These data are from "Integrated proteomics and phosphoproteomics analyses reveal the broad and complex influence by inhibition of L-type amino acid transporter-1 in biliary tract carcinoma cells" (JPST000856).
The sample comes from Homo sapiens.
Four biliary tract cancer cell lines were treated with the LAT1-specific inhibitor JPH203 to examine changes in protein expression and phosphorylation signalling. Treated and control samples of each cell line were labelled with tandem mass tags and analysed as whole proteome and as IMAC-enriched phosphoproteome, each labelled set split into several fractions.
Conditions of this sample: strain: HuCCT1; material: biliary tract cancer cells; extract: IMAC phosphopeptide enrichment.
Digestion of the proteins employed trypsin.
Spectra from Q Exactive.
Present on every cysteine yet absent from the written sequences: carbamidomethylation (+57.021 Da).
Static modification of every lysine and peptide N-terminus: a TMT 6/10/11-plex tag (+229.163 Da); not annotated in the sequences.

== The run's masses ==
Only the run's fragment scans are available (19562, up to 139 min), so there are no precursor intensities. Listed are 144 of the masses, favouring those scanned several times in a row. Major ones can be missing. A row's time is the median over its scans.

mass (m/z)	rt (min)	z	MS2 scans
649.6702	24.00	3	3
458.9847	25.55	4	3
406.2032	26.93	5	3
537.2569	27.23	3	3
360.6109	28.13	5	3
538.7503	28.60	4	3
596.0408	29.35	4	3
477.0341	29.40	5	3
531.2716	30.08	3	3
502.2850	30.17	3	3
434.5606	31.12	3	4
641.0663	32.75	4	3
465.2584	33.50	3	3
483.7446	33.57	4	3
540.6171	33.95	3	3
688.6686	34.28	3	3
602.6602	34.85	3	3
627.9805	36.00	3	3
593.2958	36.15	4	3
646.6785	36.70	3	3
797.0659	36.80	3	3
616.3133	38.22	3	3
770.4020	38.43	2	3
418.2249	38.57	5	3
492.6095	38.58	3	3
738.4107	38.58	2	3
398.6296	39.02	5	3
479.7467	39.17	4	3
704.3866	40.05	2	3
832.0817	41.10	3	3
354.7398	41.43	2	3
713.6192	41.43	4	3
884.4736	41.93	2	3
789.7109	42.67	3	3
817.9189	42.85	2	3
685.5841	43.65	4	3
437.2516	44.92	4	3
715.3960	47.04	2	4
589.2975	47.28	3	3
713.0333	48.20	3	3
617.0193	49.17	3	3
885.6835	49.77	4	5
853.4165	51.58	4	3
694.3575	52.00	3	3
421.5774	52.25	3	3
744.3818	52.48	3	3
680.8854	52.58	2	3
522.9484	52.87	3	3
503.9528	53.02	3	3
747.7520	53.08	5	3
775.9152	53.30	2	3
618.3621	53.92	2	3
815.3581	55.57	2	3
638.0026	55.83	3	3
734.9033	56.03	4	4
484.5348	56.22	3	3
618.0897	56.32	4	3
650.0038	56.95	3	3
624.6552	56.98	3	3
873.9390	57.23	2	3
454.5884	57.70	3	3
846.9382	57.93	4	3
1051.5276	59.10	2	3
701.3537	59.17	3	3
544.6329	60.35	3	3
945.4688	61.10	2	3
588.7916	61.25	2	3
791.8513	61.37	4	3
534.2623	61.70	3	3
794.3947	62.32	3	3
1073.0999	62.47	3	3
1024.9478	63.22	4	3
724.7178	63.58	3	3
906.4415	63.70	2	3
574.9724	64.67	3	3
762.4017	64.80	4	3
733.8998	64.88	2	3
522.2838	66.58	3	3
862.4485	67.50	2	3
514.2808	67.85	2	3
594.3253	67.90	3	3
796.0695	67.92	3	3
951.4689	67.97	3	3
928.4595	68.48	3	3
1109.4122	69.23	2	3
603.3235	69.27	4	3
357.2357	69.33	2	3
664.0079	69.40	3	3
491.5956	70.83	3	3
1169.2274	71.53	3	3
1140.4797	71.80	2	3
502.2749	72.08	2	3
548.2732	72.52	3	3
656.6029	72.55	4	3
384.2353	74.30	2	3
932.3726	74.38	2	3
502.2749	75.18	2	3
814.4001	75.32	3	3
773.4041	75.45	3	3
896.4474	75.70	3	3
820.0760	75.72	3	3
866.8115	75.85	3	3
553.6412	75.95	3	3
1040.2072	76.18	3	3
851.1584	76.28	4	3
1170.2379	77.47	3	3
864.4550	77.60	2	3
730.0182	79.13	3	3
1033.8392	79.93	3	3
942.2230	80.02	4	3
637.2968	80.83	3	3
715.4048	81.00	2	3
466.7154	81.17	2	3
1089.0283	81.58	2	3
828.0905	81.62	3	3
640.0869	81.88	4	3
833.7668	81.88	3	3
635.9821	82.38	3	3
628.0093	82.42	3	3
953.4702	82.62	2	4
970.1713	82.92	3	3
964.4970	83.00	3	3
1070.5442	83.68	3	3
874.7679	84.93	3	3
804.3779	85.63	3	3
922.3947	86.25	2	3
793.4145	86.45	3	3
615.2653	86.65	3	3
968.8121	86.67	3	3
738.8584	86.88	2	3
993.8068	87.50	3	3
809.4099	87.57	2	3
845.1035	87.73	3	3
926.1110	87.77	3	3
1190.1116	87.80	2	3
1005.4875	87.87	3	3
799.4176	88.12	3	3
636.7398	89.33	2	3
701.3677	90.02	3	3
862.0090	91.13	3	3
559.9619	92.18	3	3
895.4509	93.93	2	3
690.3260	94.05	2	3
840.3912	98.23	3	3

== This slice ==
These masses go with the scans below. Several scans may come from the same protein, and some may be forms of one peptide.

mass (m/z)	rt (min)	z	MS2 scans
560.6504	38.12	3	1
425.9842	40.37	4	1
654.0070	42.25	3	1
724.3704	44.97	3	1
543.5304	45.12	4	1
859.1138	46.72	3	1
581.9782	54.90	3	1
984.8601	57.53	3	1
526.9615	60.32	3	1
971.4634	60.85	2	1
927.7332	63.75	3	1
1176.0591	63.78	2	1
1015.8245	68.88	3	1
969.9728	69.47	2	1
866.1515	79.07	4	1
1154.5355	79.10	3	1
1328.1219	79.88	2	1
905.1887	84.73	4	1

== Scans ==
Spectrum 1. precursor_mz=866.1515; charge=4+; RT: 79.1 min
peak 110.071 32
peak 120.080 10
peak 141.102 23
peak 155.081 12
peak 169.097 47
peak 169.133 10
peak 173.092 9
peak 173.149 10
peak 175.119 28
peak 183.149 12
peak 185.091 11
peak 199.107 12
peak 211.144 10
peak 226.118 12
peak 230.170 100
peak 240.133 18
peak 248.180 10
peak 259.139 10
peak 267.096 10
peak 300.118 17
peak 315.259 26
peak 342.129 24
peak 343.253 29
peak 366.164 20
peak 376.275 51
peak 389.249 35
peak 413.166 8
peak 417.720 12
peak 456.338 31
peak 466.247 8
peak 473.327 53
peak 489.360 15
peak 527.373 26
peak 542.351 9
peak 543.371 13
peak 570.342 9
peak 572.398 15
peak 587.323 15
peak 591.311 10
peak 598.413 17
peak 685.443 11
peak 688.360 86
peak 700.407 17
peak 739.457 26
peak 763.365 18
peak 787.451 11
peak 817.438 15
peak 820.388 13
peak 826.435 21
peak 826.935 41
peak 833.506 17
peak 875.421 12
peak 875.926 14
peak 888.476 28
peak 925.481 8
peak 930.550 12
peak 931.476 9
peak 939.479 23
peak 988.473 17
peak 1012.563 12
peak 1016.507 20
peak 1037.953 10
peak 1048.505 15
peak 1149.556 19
Matches:
1. LLAASGSNS[Phospho]PTRSES[Phospho]PEPAATCSLPSDLTR (less likely)
2. LLAASGS[Phospho]NSPTRSES[Phospho]PEPAATCSLPSDLTR (less likely)
3. LLAASGSNS[Phospho]PTRS[Phospho]ESPEPAATCSLPSDLTR (less likely)
4. LLAASGS[Phospho]NSPTRS[Phospho]ESPEPAATCSLPSDLTR (less likely)
Source protein: CREB/ATF bZIP transcription factor (CREBZF, Q9NS37), if the peptide is right
Fragment annotation (best match): y(1) (175.119); y(3) (389.249); y(5) (591.311); y(6) (688.360); y(8) (888.476); y(9) (1048.505); y(10) (1149.556); b(1) (343.253); b(2) (456.338); b(3) (527.373); b(4) (598.413); b(5) (685.443); y(2)-NH3 (259.139); b(9)-H3PO4 (1012.563); b(15)-H3PO4++ (875.421); b(17)-H3PO4++ (988.473); a(1) (315.259); internal-PAA (240.133); internal-PSD (300.118); intact tag (230.170); b(15)-H3PO4++ M+1 (875.926)

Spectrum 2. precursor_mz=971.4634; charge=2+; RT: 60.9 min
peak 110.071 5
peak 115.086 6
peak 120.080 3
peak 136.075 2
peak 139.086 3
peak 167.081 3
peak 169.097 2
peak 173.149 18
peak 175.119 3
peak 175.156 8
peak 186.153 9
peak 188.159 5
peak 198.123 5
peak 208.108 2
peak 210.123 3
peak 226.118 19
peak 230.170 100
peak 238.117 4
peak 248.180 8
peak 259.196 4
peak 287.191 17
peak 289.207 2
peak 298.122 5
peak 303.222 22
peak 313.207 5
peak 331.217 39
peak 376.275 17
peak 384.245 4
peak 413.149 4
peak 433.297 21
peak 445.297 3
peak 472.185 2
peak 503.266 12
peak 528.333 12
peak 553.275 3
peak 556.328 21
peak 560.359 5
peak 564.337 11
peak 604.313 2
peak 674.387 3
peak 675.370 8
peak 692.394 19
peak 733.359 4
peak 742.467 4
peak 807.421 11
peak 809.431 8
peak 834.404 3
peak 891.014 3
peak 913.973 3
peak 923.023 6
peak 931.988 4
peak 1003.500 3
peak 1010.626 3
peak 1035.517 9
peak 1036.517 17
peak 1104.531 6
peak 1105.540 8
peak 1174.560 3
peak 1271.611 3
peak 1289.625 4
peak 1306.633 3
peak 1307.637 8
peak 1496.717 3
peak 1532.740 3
Matches:
1. TPQPSS[Phospho]PMDQMGK (highly likely)
2. TPQPS[Phospho]SPMDQMGK (less likely)
Source protein: AT-rich interactive domain-containing protein 1A (ARID1A, O14497)
Fragment annotation (best match): y(1) (376.275); y(2) (433.297); y(3) (564.337); y(4) (692.394); y(5) (807.421); y(7) (1035.517); b(1) (331.217); b(3) (556.328); y(4)-H2O (674.387); y(4)-NH3 (675.370); y(8)-H3PO4 (1104.531); b(6)-H3PO4 (809.431); a(1) (303.222); a(3) (528.333); internal-PMDQ (472.185); intact tag (230.170); y(8)-H3PO4 M+1 (1105.540)

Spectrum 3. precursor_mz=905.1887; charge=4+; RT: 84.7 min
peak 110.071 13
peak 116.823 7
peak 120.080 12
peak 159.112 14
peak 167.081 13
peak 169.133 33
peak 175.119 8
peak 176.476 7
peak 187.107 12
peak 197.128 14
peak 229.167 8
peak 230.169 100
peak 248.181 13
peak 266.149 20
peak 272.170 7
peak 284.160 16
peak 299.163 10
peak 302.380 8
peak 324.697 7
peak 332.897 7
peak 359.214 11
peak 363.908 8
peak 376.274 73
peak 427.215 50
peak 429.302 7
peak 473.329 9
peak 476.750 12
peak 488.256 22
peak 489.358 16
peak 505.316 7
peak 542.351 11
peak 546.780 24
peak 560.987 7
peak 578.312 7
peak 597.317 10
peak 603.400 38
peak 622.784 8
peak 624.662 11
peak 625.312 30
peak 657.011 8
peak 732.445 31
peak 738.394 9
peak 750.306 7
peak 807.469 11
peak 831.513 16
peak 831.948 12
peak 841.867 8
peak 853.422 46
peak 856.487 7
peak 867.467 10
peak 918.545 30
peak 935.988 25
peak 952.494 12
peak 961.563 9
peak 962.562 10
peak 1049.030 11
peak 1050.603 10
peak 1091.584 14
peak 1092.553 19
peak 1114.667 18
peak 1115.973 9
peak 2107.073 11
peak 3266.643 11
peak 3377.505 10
Matches:
1. EEHLDVAS[Phospho]PDKAS[Phospho]S[Phospho]PELPVSVENIK (almost certain)
Source protein: Lethal(3)malignant brain tumor-like protein 2 (L3MBTL2, Q969R5)
Fragment annotation: y(1) (376.274); y(2) (489.358); y(3) (603.400); y(4) (732.445); y(5) (831.513); y(6) (918.545); y(8) (1114.667); b(1) (359.214); b(2) (488.256); b(3) (625.312); b(4) (738.394); b(5) (853.422); b(5)++ (427.215); b(6) (952.494); b(6)++ (476.750); b(8)-H3PO4 (1092.553); b(8)-H3PO4++ (546.780); a(3) (597.317); internal-VS-CO (159.112); internal-PV-CO (169.133); internal-VS (187.107); internal-PV (197.128); internal-PVS-H2O (266.149); internal-PVS (284.160); internal-KA (429.302); imm H (110.071); intact tag (230.169)

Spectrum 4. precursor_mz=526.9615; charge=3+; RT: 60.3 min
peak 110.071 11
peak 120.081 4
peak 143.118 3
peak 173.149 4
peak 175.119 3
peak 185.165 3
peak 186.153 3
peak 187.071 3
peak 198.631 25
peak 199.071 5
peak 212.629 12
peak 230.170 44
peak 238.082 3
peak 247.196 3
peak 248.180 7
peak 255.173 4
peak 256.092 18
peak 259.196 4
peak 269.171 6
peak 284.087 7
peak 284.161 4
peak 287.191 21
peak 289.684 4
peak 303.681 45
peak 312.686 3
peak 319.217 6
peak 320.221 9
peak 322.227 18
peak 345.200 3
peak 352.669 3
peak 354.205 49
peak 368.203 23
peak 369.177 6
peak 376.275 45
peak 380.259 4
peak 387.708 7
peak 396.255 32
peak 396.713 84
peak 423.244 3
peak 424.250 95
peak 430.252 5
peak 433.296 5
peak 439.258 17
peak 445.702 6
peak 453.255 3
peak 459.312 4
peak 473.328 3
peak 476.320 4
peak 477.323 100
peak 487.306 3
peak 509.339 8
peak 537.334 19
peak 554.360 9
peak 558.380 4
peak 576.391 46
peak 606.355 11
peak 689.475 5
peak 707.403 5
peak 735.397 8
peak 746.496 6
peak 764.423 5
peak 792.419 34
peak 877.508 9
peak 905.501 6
Matches:
1. GHLS[Phospho]EGLVTK (almost certain)
Source protein: Mitogen-activated protein kinase 6 (MAPK6, Q16659)
Fragment annotation: y(1) (376.275); y(2) (477.323); y(3) (576.391); y(4) (689.475); y(5) (746.496); b(1) (287.191); b(2) (424.250); b(2)++ (212.629); b(3) (537.334); b(3)++ (269.171); b(4)++ (352.669); b(6)++ (445.702); y(2)-H2O (459.312); y(3)-H2O (558.380); b(4)-H3PO4 (606.355); b(4)-H3PO4++ (303.681); b(5)-H3PO4 (735.397); b(5)-H3PO4++ (368.203); b(6)-H3PO4 (792.419); b(6)-H3PO4++ (396.713); b(7)-H3PO4 (905.501); b(7)-H3PO4++ (453.255); a(1) (259.196); a(2) (396.255); a(3) (509.339); internal-EG (187.071); imm H (110.071); intact tag (230.170)

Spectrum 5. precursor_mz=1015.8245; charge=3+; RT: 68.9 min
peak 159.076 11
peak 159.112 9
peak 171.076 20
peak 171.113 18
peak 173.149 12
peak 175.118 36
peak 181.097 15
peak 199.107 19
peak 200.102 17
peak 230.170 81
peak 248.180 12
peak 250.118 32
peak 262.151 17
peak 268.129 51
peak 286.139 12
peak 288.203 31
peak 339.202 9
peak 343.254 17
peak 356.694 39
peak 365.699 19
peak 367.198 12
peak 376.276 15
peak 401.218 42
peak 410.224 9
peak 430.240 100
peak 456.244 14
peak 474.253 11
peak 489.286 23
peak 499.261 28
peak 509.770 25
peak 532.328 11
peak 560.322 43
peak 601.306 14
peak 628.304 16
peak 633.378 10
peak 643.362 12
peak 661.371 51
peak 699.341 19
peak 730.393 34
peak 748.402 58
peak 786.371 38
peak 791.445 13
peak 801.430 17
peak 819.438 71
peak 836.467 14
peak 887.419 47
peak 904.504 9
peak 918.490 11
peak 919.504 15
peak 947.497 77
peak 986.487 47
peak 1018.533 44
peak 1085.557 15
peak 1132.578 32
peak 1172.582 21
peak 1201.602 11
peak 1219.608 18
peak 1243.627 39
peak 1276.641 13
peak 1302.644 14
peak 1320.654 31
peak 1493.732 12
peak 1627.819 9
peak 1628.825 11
Matches:
1. GTTATSAQANSTPTSVASVVTSAES[Phospho]PASR (almost certain)
Source protein: Transcriptional repressor p66-alpha (GATAD2A, Q86YP4)
Fragment annotation: y(1) (175.118); y(2) (262.151); y(4) (430.240); b(3) (489.286); b(4) (560.322); b(5) (661.371); b(6) (748.402); b(7) (819.438); b(8) (947.497); b(9) (1018.533); b(10) (1132.578); b(11) (1219.608); b(12) (1320.654); y(5)-H3PO4 (499.261); y(6)-H3PO4 (628.304); y(7)-H3PO4 (699.341); y(8)-H3PO4 (786.371); y(9)-H3PO4 (887.419); y(10)-H3PO4 (986.487); y(11)-H3PO4 (1085.557); y(12)-H3PO4 (1172.582); y(13)-H3PO4 (1243.627); y(17)-H3PO4 (1627.819); b(5)-H2O (643.362); b(6)-H2O (730.393); b(7)-H2O (801.430); b(11)-H2O (1201.602); b(12)-H2O (1302.644); a(4) (532.328); a(5) (633.378); a(7) (791.445); a(8) (919.504); internal-SA (159.076); internal-VA (171.113); internal-TP-H2O (181.097); internal-TP (199.107); internal-AQ (200.102); internal-STP-H2O (268.129); internal-STP (286.139); internal-PTSVA (456.244); intact tag (230.170); y(17)-H3PO4 M+1 (1628.825)

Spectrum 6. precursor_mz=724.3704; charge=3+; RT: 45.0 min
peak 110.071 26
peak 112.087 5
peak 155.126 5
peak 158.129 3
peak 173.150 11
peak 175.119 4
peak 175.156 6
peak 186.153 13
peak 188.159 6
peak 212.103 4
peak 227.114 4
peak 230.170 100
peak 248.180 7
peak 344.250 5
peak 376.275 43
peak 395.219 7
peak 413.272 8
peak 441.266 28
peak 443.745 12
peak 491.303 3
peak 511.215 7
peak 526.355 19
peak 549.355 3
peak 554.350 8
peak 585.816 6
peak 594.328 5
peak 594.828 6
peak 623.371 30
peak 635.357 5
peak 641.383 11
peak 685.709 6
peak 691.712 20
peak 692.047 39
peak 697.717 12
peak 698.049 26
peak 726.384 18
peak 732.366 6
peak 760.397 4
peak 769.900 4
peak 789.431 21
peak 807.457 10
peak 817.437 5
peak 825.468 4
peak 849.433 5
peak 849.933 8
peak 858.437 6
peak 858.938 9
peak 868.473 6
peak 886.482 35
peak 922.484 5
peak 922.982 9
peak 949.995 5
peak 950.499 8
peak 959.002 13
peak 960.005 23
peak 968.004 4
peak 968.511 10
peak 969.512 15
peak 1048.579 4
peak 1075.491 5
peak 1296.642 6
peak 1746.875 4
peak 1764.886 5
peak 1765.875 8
Matches:
1. PNISPSHS[Phospho]RPPGGSDK (more likely than not)
2. PNISPS[Phospho]HSRPPGGSDK (less likely)
Source protein: Mediator of RNA polymerase II transcription subunit 1 (MED1, Q15648)
Fragment annotation (best match): y(1) (376.275); y(2) (491.303); y(4) (635.357); y(6) (789.431); y(6)++ (395.219); y(7) (886.482); y(7)++ (443.745); b(2) (441.266); b(3) (554.350); b(4) (641.383); b(6) (825.468); y(7)-H2O (868.473); y(13)-H3PO4++ (760.397); b(4)-H2O (623.371); b(6)-H2O (807.457); b(9)-H3PO4++ (594.328); b(15)-H3PO4++ (849.433); a(2) (413.272); a(3) (526.355); prec-H3PO4+++ (691.712); internal-PGG (212.103); internal-PPGGSD (511.215); imm H (110.071); imm R-NH3 (112.087); intact tag (230.170); b(9)-H3PO4++ M+1 (594.828); prec-H3PO4+++ M+1 (692.047); b(15)-H3PO4++ M+1 (849.933)

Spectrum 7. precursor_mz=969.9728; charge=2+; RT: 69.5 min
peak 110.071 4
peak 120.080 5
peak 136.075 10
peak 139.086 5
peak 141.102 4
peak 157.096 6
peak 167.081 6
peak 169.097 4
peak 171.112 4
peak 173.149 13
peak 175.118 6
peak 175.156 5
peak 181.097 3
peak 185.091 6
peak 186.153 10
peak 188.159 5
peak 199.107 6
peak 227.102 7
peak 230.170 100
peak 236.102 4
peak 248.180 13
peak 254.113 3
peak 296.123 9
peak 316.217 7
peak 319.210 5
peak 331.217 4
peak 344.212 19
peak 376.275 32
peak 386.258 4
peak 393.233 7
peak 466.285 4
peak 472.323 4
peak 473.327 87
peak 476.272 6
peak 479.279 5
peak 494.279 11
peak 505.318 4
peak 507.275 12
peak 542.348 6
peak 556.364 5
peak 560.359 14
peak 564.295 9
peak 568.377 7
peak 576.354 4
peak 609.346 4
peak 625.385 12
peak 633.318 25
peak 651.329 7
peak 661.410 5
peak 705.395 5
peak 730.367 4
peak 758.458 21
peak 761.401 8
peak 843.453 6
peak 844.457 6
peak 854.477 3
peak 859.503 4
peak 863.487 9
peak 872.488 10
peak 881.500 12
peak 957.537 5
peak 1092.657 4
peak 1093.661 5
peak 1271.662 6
Matches:
1. NYGS[Phospho]PLISGST[Phospho]PK (about even)
2. NYGS[Phospho]PLIS[Phospho]GSTPK (less likely)
3. NYGSPLIS[Phospho]GST[Phospho]PK (less likely)
4. NYGSPLISGS[Phospho]T[Phospho]PK (less likely)
Source protein: Mediator of RNA polymerase II transcription subunit 1 (MED1, Q15648)
Fragment annotation (best match): y(1) (376.275); y(2) (473.327); b(1) (344.212); b(2) (507.275); b(3) (564.295); y(3)-H3PO4 (556.364); b(4)-H3PO4 (633.318); b(5)-H3PO4 (730.367); b(6)-H3PO4 (843.453); a(1) (316.217); a(2) (479.279); imm Y (136.075); intact tag (230.170); b(6)-H3PO4 M+1 (844.457)

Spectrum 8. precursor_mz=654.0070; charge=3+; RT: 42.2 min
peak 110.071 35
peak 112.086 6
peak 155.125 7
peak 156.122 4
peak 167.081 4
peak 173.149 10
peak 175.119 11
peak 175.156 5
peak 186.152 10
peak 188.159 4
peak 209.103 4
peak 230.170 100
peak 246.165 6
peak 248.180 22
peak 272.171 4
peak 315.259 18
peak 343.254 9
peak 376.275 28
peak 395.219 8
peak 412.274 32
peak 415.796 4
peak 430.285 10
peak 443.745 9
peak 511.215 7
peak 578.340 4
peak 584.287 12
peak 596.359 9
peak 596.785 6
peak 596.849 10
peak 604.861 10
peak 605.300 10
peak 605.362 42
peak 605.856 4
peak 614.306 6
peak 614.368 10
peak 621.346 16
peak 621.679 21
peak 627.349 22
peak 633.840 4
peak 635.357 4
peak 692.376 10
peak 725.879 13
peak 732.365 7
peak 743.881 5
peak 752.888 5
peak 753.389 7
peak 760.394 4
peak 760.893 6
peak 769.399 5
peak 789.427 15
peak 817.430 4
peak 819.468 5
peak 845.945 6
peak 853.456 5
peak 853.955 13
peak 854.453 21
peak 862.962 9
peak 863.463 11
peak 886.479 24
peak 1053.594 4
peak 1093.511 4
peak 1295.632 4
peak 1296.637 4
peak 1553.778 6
Matches:
1. IS[Phospho]PSHSRPPGGSDK (more likely than not)
2. ISPSHS[Phospho]RPPGGSDK (less likely)
3. ISPS[Phospho]HSRPPGGSDK (less likely)
Source protein: Mediator of RNA polymerase II transcription subunit 1 (MED1, Q15648)
Fragment annotation (best match): y(1) (376.275); y(3) (578.340); y(4) (635.357); y(5) (692.376); y(6) (789.427); y(6)++ (395.219); y(7) (886.479); y(7)++ (443.745); y(10)++ (633.840); y(12)++ (725.879); b(1) (343.254); y(13)-H3PO4++ (760.394); b(2)-H3PO4 (412.274); b(4)-H3PO4 (596.359); b(13)-H3PO4++ (743.881); a(1) (315.259); prec-H3PO4+++ (621.346); internal-PPGGSD (511.215); imm H (110.071); imm R-NH3 (112.086); intact tag (230.170); prec-H3PO4+++ M+1 (621.679); y(13)-H3PO4++ M+1 (760.893)

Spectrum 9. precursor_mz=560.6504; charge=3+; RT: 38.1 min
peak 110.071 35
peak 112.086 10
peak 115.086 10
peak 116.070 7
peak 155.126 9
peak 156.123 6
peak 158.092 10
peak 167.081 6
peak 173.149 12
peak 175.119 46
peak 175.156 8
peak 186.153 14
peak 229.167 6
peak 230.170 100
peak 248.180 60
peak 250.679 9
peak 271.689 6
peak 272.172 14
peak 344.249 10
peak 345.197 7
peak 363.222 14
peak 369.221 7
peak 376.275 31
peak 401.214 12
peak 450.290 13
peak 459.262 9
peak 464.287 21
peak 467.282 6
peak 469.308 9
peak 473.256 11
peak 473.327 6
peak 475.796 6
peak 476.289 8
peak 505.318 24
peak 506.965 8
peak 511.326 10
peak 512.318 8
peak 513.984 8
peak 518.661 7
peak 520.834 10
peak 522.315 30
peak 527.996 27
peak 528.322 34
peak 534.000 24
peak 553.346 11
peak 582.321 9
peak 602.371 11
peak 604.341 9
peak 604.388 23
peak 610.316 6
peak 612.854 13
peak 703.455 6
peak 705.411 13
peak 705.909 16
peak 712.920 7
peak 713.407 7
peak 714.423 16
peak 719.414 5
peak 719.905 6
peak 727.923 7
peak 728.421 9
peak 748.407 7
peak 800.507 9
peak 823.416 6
Matches:
1. RRNS[Phospho]GPVVEK (almost certain)
Source protein: Interstitial collagenase (MMP1, P03956)
Fragment annotation: y(1) (376.275); y(2) (505.318); y(3) (604.388); y(4) (703.455); y(5) (800.507); b(2)++ (271.689); b(4) (823.416); b(4)-H3PO4++ (363.222); prec-H3PO4+++ (527.996); imm R-NH3 (112.086); intact tag (230.170)

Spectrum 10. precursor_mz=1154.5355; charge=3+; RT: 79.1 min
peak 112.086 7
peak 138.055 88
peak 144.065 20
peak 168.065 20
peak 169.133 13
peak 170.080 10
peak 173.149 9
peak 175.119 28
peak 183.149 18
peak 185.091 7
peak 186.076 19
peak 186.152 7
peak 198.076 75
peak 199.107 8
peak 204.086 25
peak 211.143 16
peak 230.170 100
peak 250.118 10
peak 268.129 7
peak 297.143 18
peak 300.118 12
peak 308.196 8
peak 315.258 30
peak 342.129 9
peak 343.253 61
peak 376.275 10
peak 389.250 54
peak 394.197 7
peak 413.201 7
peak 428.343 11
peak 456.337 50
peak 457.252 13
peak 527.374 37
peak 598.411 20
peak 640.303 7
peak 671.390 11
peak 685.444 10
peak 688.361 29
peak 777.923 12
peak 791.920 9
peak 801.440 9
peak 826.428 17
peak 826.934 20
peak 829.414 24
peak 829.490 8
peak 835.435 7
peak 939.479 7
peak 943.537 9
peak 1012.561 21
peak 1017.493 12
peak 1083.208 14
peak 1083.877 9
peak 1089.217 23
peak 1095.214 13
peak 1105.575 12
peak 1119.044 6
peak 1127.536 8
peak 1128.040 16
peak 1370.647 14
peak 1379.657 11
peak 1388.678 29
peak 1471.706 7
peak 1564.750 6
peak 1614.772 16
Matches:
1. LLAASGSNS[Phospho]PTRSES[Phospho]PEPAATCSLPSDLTR (more likely than not)
2. LLAASGSNS[Phospho]PTRSESPEPAATCS[Phospho]LPSDLTR (less likely)
Source protein: CREB/ATF bZIP transcription factor (CREBZF, Q9NS37)
Fragment annotation (best match): y(1) (175.119); y(3) (389.250); y(6) (688.361); y(7) (801.440); y(13) (1388.678); y(15) (1614.772); b(1) (343.253); b(2) (456.337); b(3) (527.374); b(4) (598.411); b(5) (685.444); b(7) (829.490); b(8) (943.537); y(21)-H3PO4++ (1127.536); b(9)-H3PO4 (1012.561); b(14)-H3PO4++ (791.920); a(1) (315.258); a(2) (428.343); internal-PSD (300.118); internal-LPSD (413.201); imm R-NH3 (112.086); intact tag (230.170); y(21)-H3PO4++ M+1 (1128.040)

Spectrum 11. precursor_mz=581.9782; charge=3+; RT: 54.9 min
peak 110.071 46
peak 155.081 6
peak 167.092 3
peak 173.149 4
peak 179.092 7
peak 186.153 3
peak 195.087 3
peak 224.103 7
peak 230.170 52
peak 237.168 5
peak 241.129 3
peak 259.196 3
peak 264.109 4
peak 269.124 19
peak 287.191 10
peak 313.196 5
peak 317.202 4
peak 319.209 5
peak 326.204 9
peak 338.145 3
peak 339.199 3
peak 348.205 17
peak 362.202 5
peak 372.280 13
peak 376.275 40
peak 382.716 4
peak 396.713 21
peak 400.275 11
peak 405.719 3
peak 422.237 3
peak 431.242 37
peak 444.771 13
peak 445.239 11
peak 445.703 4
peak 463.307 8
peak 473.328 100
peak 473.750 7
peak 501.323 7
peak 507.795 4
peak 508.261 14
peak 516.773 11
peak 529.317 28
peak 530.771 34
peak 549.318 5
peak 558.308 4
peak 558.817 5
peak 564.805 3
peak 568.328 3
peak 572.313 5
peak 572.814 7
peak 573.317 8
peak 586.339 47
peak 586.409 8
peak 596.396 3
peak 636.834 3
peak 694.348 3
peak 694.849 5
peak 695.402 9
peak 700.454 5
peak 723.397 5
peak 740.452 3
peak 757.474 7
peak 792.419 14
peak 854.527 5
Matches:
1. GIEGHS[Phospho]PGNLPK (almost certain)
Source protein: Zinc finger C2HC domain-containing protein 1A (ZC2HC1A, Q96GY0)
Fragment annotation: y(1) (376.275); y(2) (473.328); y(2)++ (237.168); y(3) (586.409); y(4) (700.454); y(5) (757.474); y(6) (854.527); b(1) (287.191); b(2) (400.275); b(3) (529.317); b(4) (586.339); b(5) (723.397); b(5)++ (362.202); b(6)++ (445.703); y(5)-NH3 (740.452); b(4)-H2O (568.328); b(6)-H3PO4 (792.419); b(6)-H3PO4++ (396.713); b(7)-H3PO4++ (445.239); b(8)-H3PO4++ (473.750); b(9)-H3PO4++ (530.771); a(1) (259.196); a(2) (372.280); a(3) (501.323); a(5) (695.402); prec-H3PO4+++ (549.318); internal-PG (155.081); internal-GH-CO (167.092); internal-GH (195.087); internal-PGN (269.124); imm H (110.071); intact tag (230.170)

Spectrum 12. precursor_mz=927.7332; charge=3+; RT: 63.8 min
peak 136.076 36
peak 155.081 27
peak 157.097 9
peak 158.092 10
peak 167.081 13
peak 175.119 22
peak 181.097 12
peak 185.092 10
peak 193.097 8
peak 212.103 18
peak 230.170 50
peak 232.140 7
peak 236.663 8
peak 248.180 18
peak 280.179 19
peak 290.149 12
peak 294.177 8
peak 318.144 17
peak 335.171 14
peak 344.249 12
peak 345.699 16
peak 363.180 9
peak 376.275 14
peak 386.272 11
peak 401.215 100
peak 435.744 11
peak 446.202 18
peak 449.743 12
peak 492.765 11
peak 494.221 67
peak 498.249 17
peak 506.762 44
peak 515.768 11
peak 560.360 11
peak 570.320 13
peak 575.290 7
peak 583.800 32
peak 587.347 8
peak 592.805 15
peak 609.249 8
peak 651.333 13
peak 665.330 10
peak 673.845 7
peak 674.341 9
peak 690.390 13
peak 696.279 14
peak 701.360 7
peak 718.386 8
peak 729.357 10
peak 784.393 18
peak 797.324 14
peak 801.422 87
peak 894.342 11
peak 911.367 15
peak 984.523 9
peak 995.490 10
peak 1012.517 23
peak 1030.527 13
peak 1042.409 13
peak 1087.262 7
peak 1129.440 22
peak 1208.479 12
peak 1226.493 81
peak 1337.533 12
Matches:
1. RNSMT[Phospho]PNPGYQPSMNTSDMMGR (almost certain)
Source protein: AT-rich interactive domain-containing protein 1A (ARID1A, O14497)
Fragment annotation: y(1) (175.119); y(2) (232.140); y(3) (363.180); y(4) (494.221); y(5) (609.249); y(6) (696.279); y(7) (797.324); y(8) (911.367); y(9) (1042.409); y(10) (1129.440); y(11) (1226.493); b(1) (386.272); b(3) (587.347); b(3)++ (294.177); b(4) (718.386); y(1)-NH3 (158.092); y(8)-NH3 (894.342); y(11)-H2O (1208.479); y(12)-NH3 (1337.533); b(3)-NH3 (570.320); b(4)-NH3 (701.360); b(5)-H3PO4 (801.422); b(5)-H3PO4++ (401.215); b(6)-H3PO4++ (449.743); b(7)-H3PO4 (1012.517); b(7)-H3PO4++ (506.762); b(9)-H3PO4++ (583.800); b(10)-H3PO4++ (665.330); b(11)-H3PO4++ (729.357); a(4) (690.390); internal-PG (155.081); internal-PS-CO (157.097); internal-PS-H2O (167.081); internal-PS (185.092); internal-PN (212.103); internal-PGY (318.144); internal-PGYQ (446.202); imm Y (136.076); intact tag (230.170)

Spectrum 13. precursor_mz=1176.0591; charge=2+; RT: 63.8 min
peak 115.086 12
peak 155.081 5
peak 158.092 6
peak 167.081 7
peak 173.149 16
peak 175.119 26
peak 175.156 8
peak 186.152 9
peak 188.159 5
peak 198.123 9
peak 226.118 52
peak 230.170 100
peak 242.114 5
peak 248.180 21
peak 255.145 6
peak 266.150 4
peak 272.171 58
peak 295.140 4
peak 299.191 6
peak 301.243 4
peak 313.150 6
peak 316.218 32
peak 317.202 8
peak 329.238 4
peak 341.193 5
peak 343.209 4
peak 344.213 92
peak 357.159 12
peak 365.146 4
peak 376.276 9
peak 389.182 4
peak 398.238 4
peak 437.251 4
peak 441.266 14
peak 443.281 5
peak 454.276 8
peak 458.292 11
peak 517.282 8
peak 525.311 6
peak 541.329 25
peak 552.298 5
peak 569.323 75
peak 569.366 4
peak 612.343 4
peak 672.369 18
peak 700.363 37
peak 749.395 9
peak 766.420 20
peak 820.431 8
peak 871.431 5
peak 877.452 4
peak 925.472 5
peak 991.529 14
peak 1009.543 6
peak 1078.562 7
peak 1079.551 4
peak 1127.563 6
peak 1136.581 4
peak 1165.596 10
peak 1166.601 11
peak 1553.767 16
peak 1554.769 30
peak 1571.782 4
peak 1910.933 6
Matches:
1. NPQMPQYSSPQPGSALS[Phospho]PR (almost certain)
Source protein: AT-rich interactive domain-containing protein 1A (ARID1A, O14497)
Fragment annotation: y(1) (175.119); y(2) (272.171); b(1) (344.213); b(2) (441.266); b(3) (569.323); b(4) (700.363); b(6) (925.472); y(1)-NH3 (158.092); y(2)-NH3 (255.145); y(3)-H3PO4 (341.193); y(4)-H3PO4 (454.276); y(5)-H3PO4 (525.311); y(6)-H3PO4 (612.343); y(8)-H3PO4 (766.420); y(10)-H3PO4 (991.529); y(11)-H3PO4 (1078.562); y(12)-H3PO4 (1165.596); y(15)-H3PO4 (1553.767); b(3)-NH3 (552.298); a(1) (316.218); a(3) (541.329); a(4) (672.369); internal-PG (155.081); internal-PQ-CO (198.123); internal-PQ (226.118); internal-PGS (242.114); internal-SPQ-H2O (295.140); internal-SPQ (313.150); internal-PQM (357.159); internal-PQY (389.182); intact tag (230.170); y(12)-H3PO4 M+1 (1166.601); y(15)-H3PO4 M+1 (1554.769)

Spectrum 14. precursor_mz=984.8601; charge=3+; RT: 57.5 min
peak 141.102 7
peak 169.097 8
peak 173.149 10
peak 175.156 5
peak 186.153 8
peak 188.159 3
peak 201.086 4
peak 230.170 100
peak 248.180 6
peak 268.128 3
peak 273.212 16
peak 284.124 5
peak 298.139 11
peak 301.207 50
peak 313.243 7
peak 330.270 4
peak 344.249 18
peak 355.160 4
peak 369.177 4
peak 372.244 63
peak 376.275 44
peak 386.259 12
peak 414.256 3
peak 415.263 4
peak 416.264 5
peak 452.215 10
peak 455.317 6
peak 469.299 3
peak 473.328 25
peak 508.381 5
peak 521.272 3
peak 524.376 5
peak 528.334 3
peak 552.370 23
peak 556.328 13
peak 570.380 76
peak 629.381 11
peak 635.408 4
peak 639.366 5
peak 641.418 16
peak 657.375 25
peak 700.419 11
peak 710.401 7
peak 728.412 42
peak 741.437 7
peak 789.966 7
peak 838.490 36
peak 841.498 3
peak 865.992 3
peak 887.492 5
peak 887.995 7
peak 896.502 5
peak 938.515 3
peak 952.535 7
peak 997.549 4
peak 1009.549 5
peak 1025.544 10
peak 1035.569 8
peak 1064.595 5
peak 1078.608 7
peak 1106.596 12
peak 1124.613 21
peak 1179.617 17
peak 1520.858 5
Matches:
1. AAPSTAPAEAT[Phospho]PPKPGEAEAPPK (almost certain)
Source protein: BAG family molecular chaperone regulator 3 (BAG3, O95817)
Fragment annotation: y(1) (376.275); y(2) (473.328); y(3) (570.380); y(4) (641.418); y(6) (841.498); y(9) (1124.613); y(10)++ (741.437); y(11)++ (789.966); y(12)++ (838.490); b(1) (301.207); b(2) (372.244); b(3) (469.299); b(4) (556.328); b(5) (657.375); b(6) (728.412); b(8) (896.502); b(9) (1025.544); y(2)-H2O (455.317); y(3)-H2O (552.370); y(7)-H2O (952.535); y(8)-H2O (1009.549); y(9)-H2O (1106.596); b(5)-H2O (639.366); b(6)-H2O (710.401); b(11)-H3PO4 (1179.617); b(14)-H3PO4++ (865.992); a(1) (273.212); a(2) (344.249); a(4) (528.334); a(5) (629.381); a(6) (700.419); a(9) (997.549); internal-AP-CO (141.102); internal-AP (169.097); internal-AE (201.086); internal-PGE (284.124); internal-PAE (298.139); internal-PGEA (355.160); internal-APAE (369.177); intact tag (230.170)

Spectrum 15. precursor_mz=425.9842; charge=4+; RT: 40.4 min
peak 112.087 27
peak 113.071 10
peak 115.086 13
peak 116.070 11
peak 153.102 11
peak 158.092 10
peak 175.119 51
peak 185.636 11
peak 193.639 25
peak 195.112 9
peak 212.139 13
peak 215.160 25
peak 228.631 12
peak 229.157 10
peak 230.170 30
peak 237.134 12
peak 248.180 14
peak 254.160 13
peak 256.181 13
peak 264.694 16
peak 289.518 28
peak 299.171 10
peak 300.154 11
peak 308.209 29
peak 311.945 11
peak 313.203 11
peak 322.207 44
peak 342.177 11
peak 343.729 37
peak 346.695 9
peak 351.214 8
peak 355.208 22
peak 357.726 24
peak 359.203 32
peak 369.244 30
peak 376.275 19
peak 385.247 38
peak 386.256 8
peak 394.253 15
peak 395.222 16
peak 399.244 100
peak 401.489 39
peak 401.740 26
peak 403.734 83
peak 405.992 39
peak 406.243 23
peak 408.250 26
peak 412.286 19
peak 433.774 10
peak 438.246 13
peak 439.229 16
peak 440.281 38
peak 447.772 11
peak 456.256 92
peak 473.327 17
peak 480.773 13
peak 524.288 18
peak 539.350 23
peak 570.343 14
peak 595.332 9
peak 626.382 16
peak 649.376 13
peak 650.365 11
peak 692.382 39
Matches:
1. RAVSAT[Phospho]PPRPPSR (almost certain)
Source protein: Dual E2 ubiquitin-conjugating enzyme/E3 ubiquitin-protein ligase BIRC6 (BIRC6, Q9NR09)
Fragment annotation: y(1) (175.119); y(3) (359.203); y(4) (456.256); y(4)++ (228.631); y(6)++ (355.208); y(7)++ (403.734); b(1)++ (193.639); b(2)++ (229.157); b(4)++ (322.207); b(5)++ (357.726); y(1)-NH3 (158.092); y(3)-NH3 (342.177); y(4)-H2O (438.246); y(5)-NH3 (595.332); y(6)-NH3 (692.382); y(6)-NH3++ (346.695); y(7)-NH3++ (395.222); y(9)-H3PO4++ (480.773); y(10)-H3PO4++ (524.288); b(2)-NH3 (440.281); b(3)-NH3 (539.350); b(4)-NH3 (626.382); b(4)-H2O++ (313.203); b(6)-H3PO4++ (399.244); b(7)-H3PO4++ (447.772); prec-H3PO4++++ (401.489); internal-PP (195.112); internal-PR (254.160); internal-PPR (351.214); imm R-NH3 (112.087); intact tag (230.170); prec-H3PO4++++ M+1 (401.740)

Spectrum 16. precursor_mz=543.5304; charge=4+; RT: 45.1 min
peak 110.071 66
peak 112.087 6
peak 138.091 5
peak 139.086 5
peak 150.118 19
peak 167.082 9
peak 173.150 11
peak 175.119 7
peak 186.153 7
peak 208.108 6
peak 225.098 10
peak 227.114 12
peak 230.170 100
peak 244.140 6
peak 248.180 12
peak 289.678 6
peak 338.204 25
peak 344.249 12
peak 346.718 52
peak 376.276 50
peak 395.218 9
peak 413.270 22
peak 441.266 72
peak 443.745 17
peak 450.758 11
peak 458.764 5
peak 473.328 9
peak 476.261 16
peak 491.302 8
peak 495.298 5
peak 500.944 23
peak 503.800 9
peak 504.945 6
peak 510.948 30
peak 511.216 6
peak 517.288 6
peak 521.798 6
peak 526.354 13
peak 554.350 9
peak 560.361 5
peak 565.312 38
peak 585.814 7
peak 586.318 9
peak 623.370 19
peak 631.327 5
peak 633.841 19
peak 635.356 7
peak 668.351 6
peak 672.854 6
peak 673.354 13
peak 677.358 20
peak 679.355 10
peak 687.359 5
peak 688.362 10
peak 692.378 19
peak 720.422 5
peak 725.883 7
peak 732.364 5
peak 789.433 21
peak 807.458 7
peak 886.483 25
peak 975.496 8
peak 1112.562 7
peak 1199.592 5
Matches:
1. PNIS[Phospho]PSHSRPPGGSDK (almost certain)
Source protein: Mediator of RNA polymerase II transcription subunit 1 (MED1, Q15648)
Fragment annotation: y(1) (376.276); y(2) (491.302); y(4) (635.356); y(5) (692.378); y(6) (789.433); y(6)++ (395.218); y(7) (886.483); y(7)++ (443.745); y(8)++ (521.798); y(9)++ (565.312); y(10)++ (633.841); y(11)++ (677.358); y(12)++ (725.883); b(2) (441.266); b(3) (554.350); y(11)-H2O++ (668.351); b(4)-H3PO4 (623.370); b(5)-H3PO4 (720.422); b(6)-H3PO4 (807.458); a(2) (413.270); a(3) (526.354); internal-SH (225.098); internal-SR (244.140); internal-PPGGSD (511.216); imm H (110.071); imm R-NH3 (112.087); intact tag (230.170)

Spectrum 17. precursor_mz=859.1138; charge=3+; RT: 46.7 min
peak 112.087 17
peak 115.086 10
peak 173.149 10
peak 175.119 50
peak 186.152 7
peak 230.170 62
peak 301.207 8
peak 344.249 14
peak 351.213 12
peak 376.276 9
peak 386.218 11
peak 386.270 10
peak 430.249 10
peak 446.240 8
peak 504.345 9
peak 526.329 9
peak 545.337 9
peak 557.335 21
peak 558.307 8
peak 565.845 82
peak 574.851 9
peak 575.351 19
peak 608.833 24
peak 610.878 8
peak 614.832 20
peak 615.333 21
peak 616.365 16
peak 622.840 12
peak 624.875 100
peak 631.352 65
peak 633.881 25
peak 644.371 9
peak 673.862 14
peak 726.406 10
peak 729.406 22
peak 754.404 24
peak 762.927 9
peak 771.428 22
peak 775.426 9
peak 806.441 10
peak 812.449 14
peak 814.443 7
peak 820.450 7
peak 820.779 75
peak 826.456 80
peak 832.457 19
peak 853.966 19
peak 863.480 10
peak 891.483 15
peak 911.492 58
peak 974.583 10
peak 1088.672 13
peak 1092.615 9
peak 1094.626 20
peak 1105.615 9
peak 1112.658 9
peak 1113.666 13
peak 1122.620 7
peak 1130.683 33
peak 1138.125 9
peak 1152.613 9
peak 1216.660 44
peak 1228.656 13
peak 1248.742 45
Matches:
1. AEGAGRPPPAT[Phospho]PPRPPPSTSAVR (highly likely)
Source protein: Protein FAM110A (FAM110A, Q9BQ89)
Fragment annotation: y(1) (175.119); y(8) (814.443); y(9) (911.492); y(12)++ (631.352); b(1) (301.207); b(2) (430.249); b(4) (558.307); b(5) (615.333); b(6) (771.428); b(6)++ (386.218); y(12)-NH3++ (622.840); y(17)-H3PO4++ (853.966); b(6)-NH3 (754.404); b(11)-H3PO4 (1216.660); b(11)-H3PO4++ (608.833); b(15)-H3PO4++ (832.457); prec-H3PO4+++ (826.456); internal-RPP (351.213); imm R-NH3 (112.087); intact tag (230.170)

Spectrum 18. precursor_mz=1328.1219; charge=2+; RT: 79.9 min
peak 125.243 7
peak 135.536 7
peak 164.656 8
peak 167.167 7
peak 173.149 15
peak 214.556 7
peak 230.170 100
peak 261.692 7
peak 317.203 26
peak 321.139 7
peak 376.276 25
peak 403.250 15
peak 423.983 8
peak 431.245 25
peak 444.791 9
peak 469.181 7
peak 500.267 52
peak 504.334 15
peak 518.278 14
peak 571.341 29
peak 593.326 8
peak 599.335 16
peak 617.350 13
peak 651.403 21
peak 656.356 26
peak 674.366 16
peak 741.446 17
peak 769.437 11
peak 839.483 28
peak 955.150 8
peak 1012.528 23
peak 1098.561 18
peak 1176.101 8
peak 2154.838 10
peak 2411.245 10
Matches:
1. SNS[Phospho]VGIQDAFNDGSDSTFQK (almost certain)
Source protein: AT-rich interactive domain-containing protein 1A (ARID1A, O14497)
Fragment annotation: y(1) (376.276); y(2) (504.334); y(3) (651.403); y(5) (839.483); y(8) (1098.561); b(1) (317.203); b(2) (431.245); b(3)-H3PO4 (500.267); b(4)-H3PO4 (599.335); b(5)-H3PO4 (656.356); b(6)-H3PO4 (769.437); b(8)-H3PO4 (1012.528); a(2) (403.250); intact tag (230.170)

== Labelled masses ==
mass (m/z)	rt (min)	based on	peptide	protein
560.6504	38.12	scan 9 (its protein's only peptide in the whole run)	RRNS[Phospho]GPVVEK	MMP1 (rests on one peptide)
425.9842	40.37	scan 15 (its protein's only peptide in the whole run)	RAVSAT[Phospho]PPRPPSR	BIRC6 (rests on one peptide)
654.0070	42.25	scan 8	IS[Phospho]PSHSRPPGGSDK (site uncertain)	MED1
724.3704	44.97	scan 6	PNISPSHS[Phospho]RPPGGSDK (site uncertain)	MED1
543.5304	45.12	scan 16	PNIS[Phospho]PSHSRPPGGSDK	MED1
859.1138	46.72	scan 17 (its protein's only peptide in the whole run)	AEGAGRPPPAT[Phospho]PPRPPPSTSAVR	FAM110A (rests on one peptide)
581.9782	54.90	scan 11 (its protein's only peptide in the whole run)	GIEGHS[Phospho]PGNLPK	ZC2HC1A (rests on one peptide)
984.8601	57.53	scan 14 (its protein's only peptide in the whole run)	AAPSTAPAEAT[Phospho]PPKPGEAEAPPK	BAG3 (rests on one peptide)
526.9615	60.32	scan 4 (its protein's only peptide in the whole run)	GHLS[Phospho]EGLVTK	MAPK6 (rests on one peptide)
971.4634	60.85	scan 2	TPQPSS[Phospho]PMDQMGK (site uncertain)	ARID1A
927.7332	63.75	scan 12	RNSMT[Phospho]PNPGYQPSMNTSDMMGR	ARID1A
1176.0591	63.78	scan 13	NPQMPQYSSPQPGSALS[Phospho]PR	ARID1A
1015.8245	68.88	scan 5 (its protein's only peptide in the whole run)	GTTATSAQANSTPTSVASVVTSAES[Phospho]PASR	GATAD2A (rests on one peptide)
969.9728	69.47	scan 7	NYGS[Phospho]PLISGST[Phospho]PK (site uncertain)	MED1
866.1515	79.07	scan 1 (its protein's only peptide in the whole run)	LLAASGSNS[Phospho]PTRSES[Phospho]PEPAATCSLPSDLTR (only a guess)	CREBZF, if the peptide is right (rests on one peptide)
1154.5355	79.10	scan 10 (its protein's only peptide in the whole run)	LLAASGSNS[Phospho]PTRSES[Phospho]PEPAATCSLPSDLTR (site uncertain)	CREBZF (rests on one peptide)
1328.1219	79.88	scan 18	SNS[Phospho]VGIQDAFNDGSDSTFQK	ARID1A
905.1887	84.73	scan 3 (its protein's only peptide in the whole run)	EEHLDVAS[Phospho]PDKAS[Phospho]S[Phospho]PELPVSVENIK	L3MBTL2 (rests on one peptide)

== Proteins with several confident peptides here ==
- Scans 2, 12, 13 and 18: 4 peptides of AT-rich interactive domain-containing protein 1A (ARID1A, O14497). These scans cover residues 377-389, 756-774 and 1182-1223 of its 2285 residues.
- Scans 6, 7, 8 and 16: 3 peptides of Mediator of RNA polymerase II transcription subunit 1 (MED1, Q15648). These scans cover residues 1189-1204 and 1430-1442 of its 1581 residues.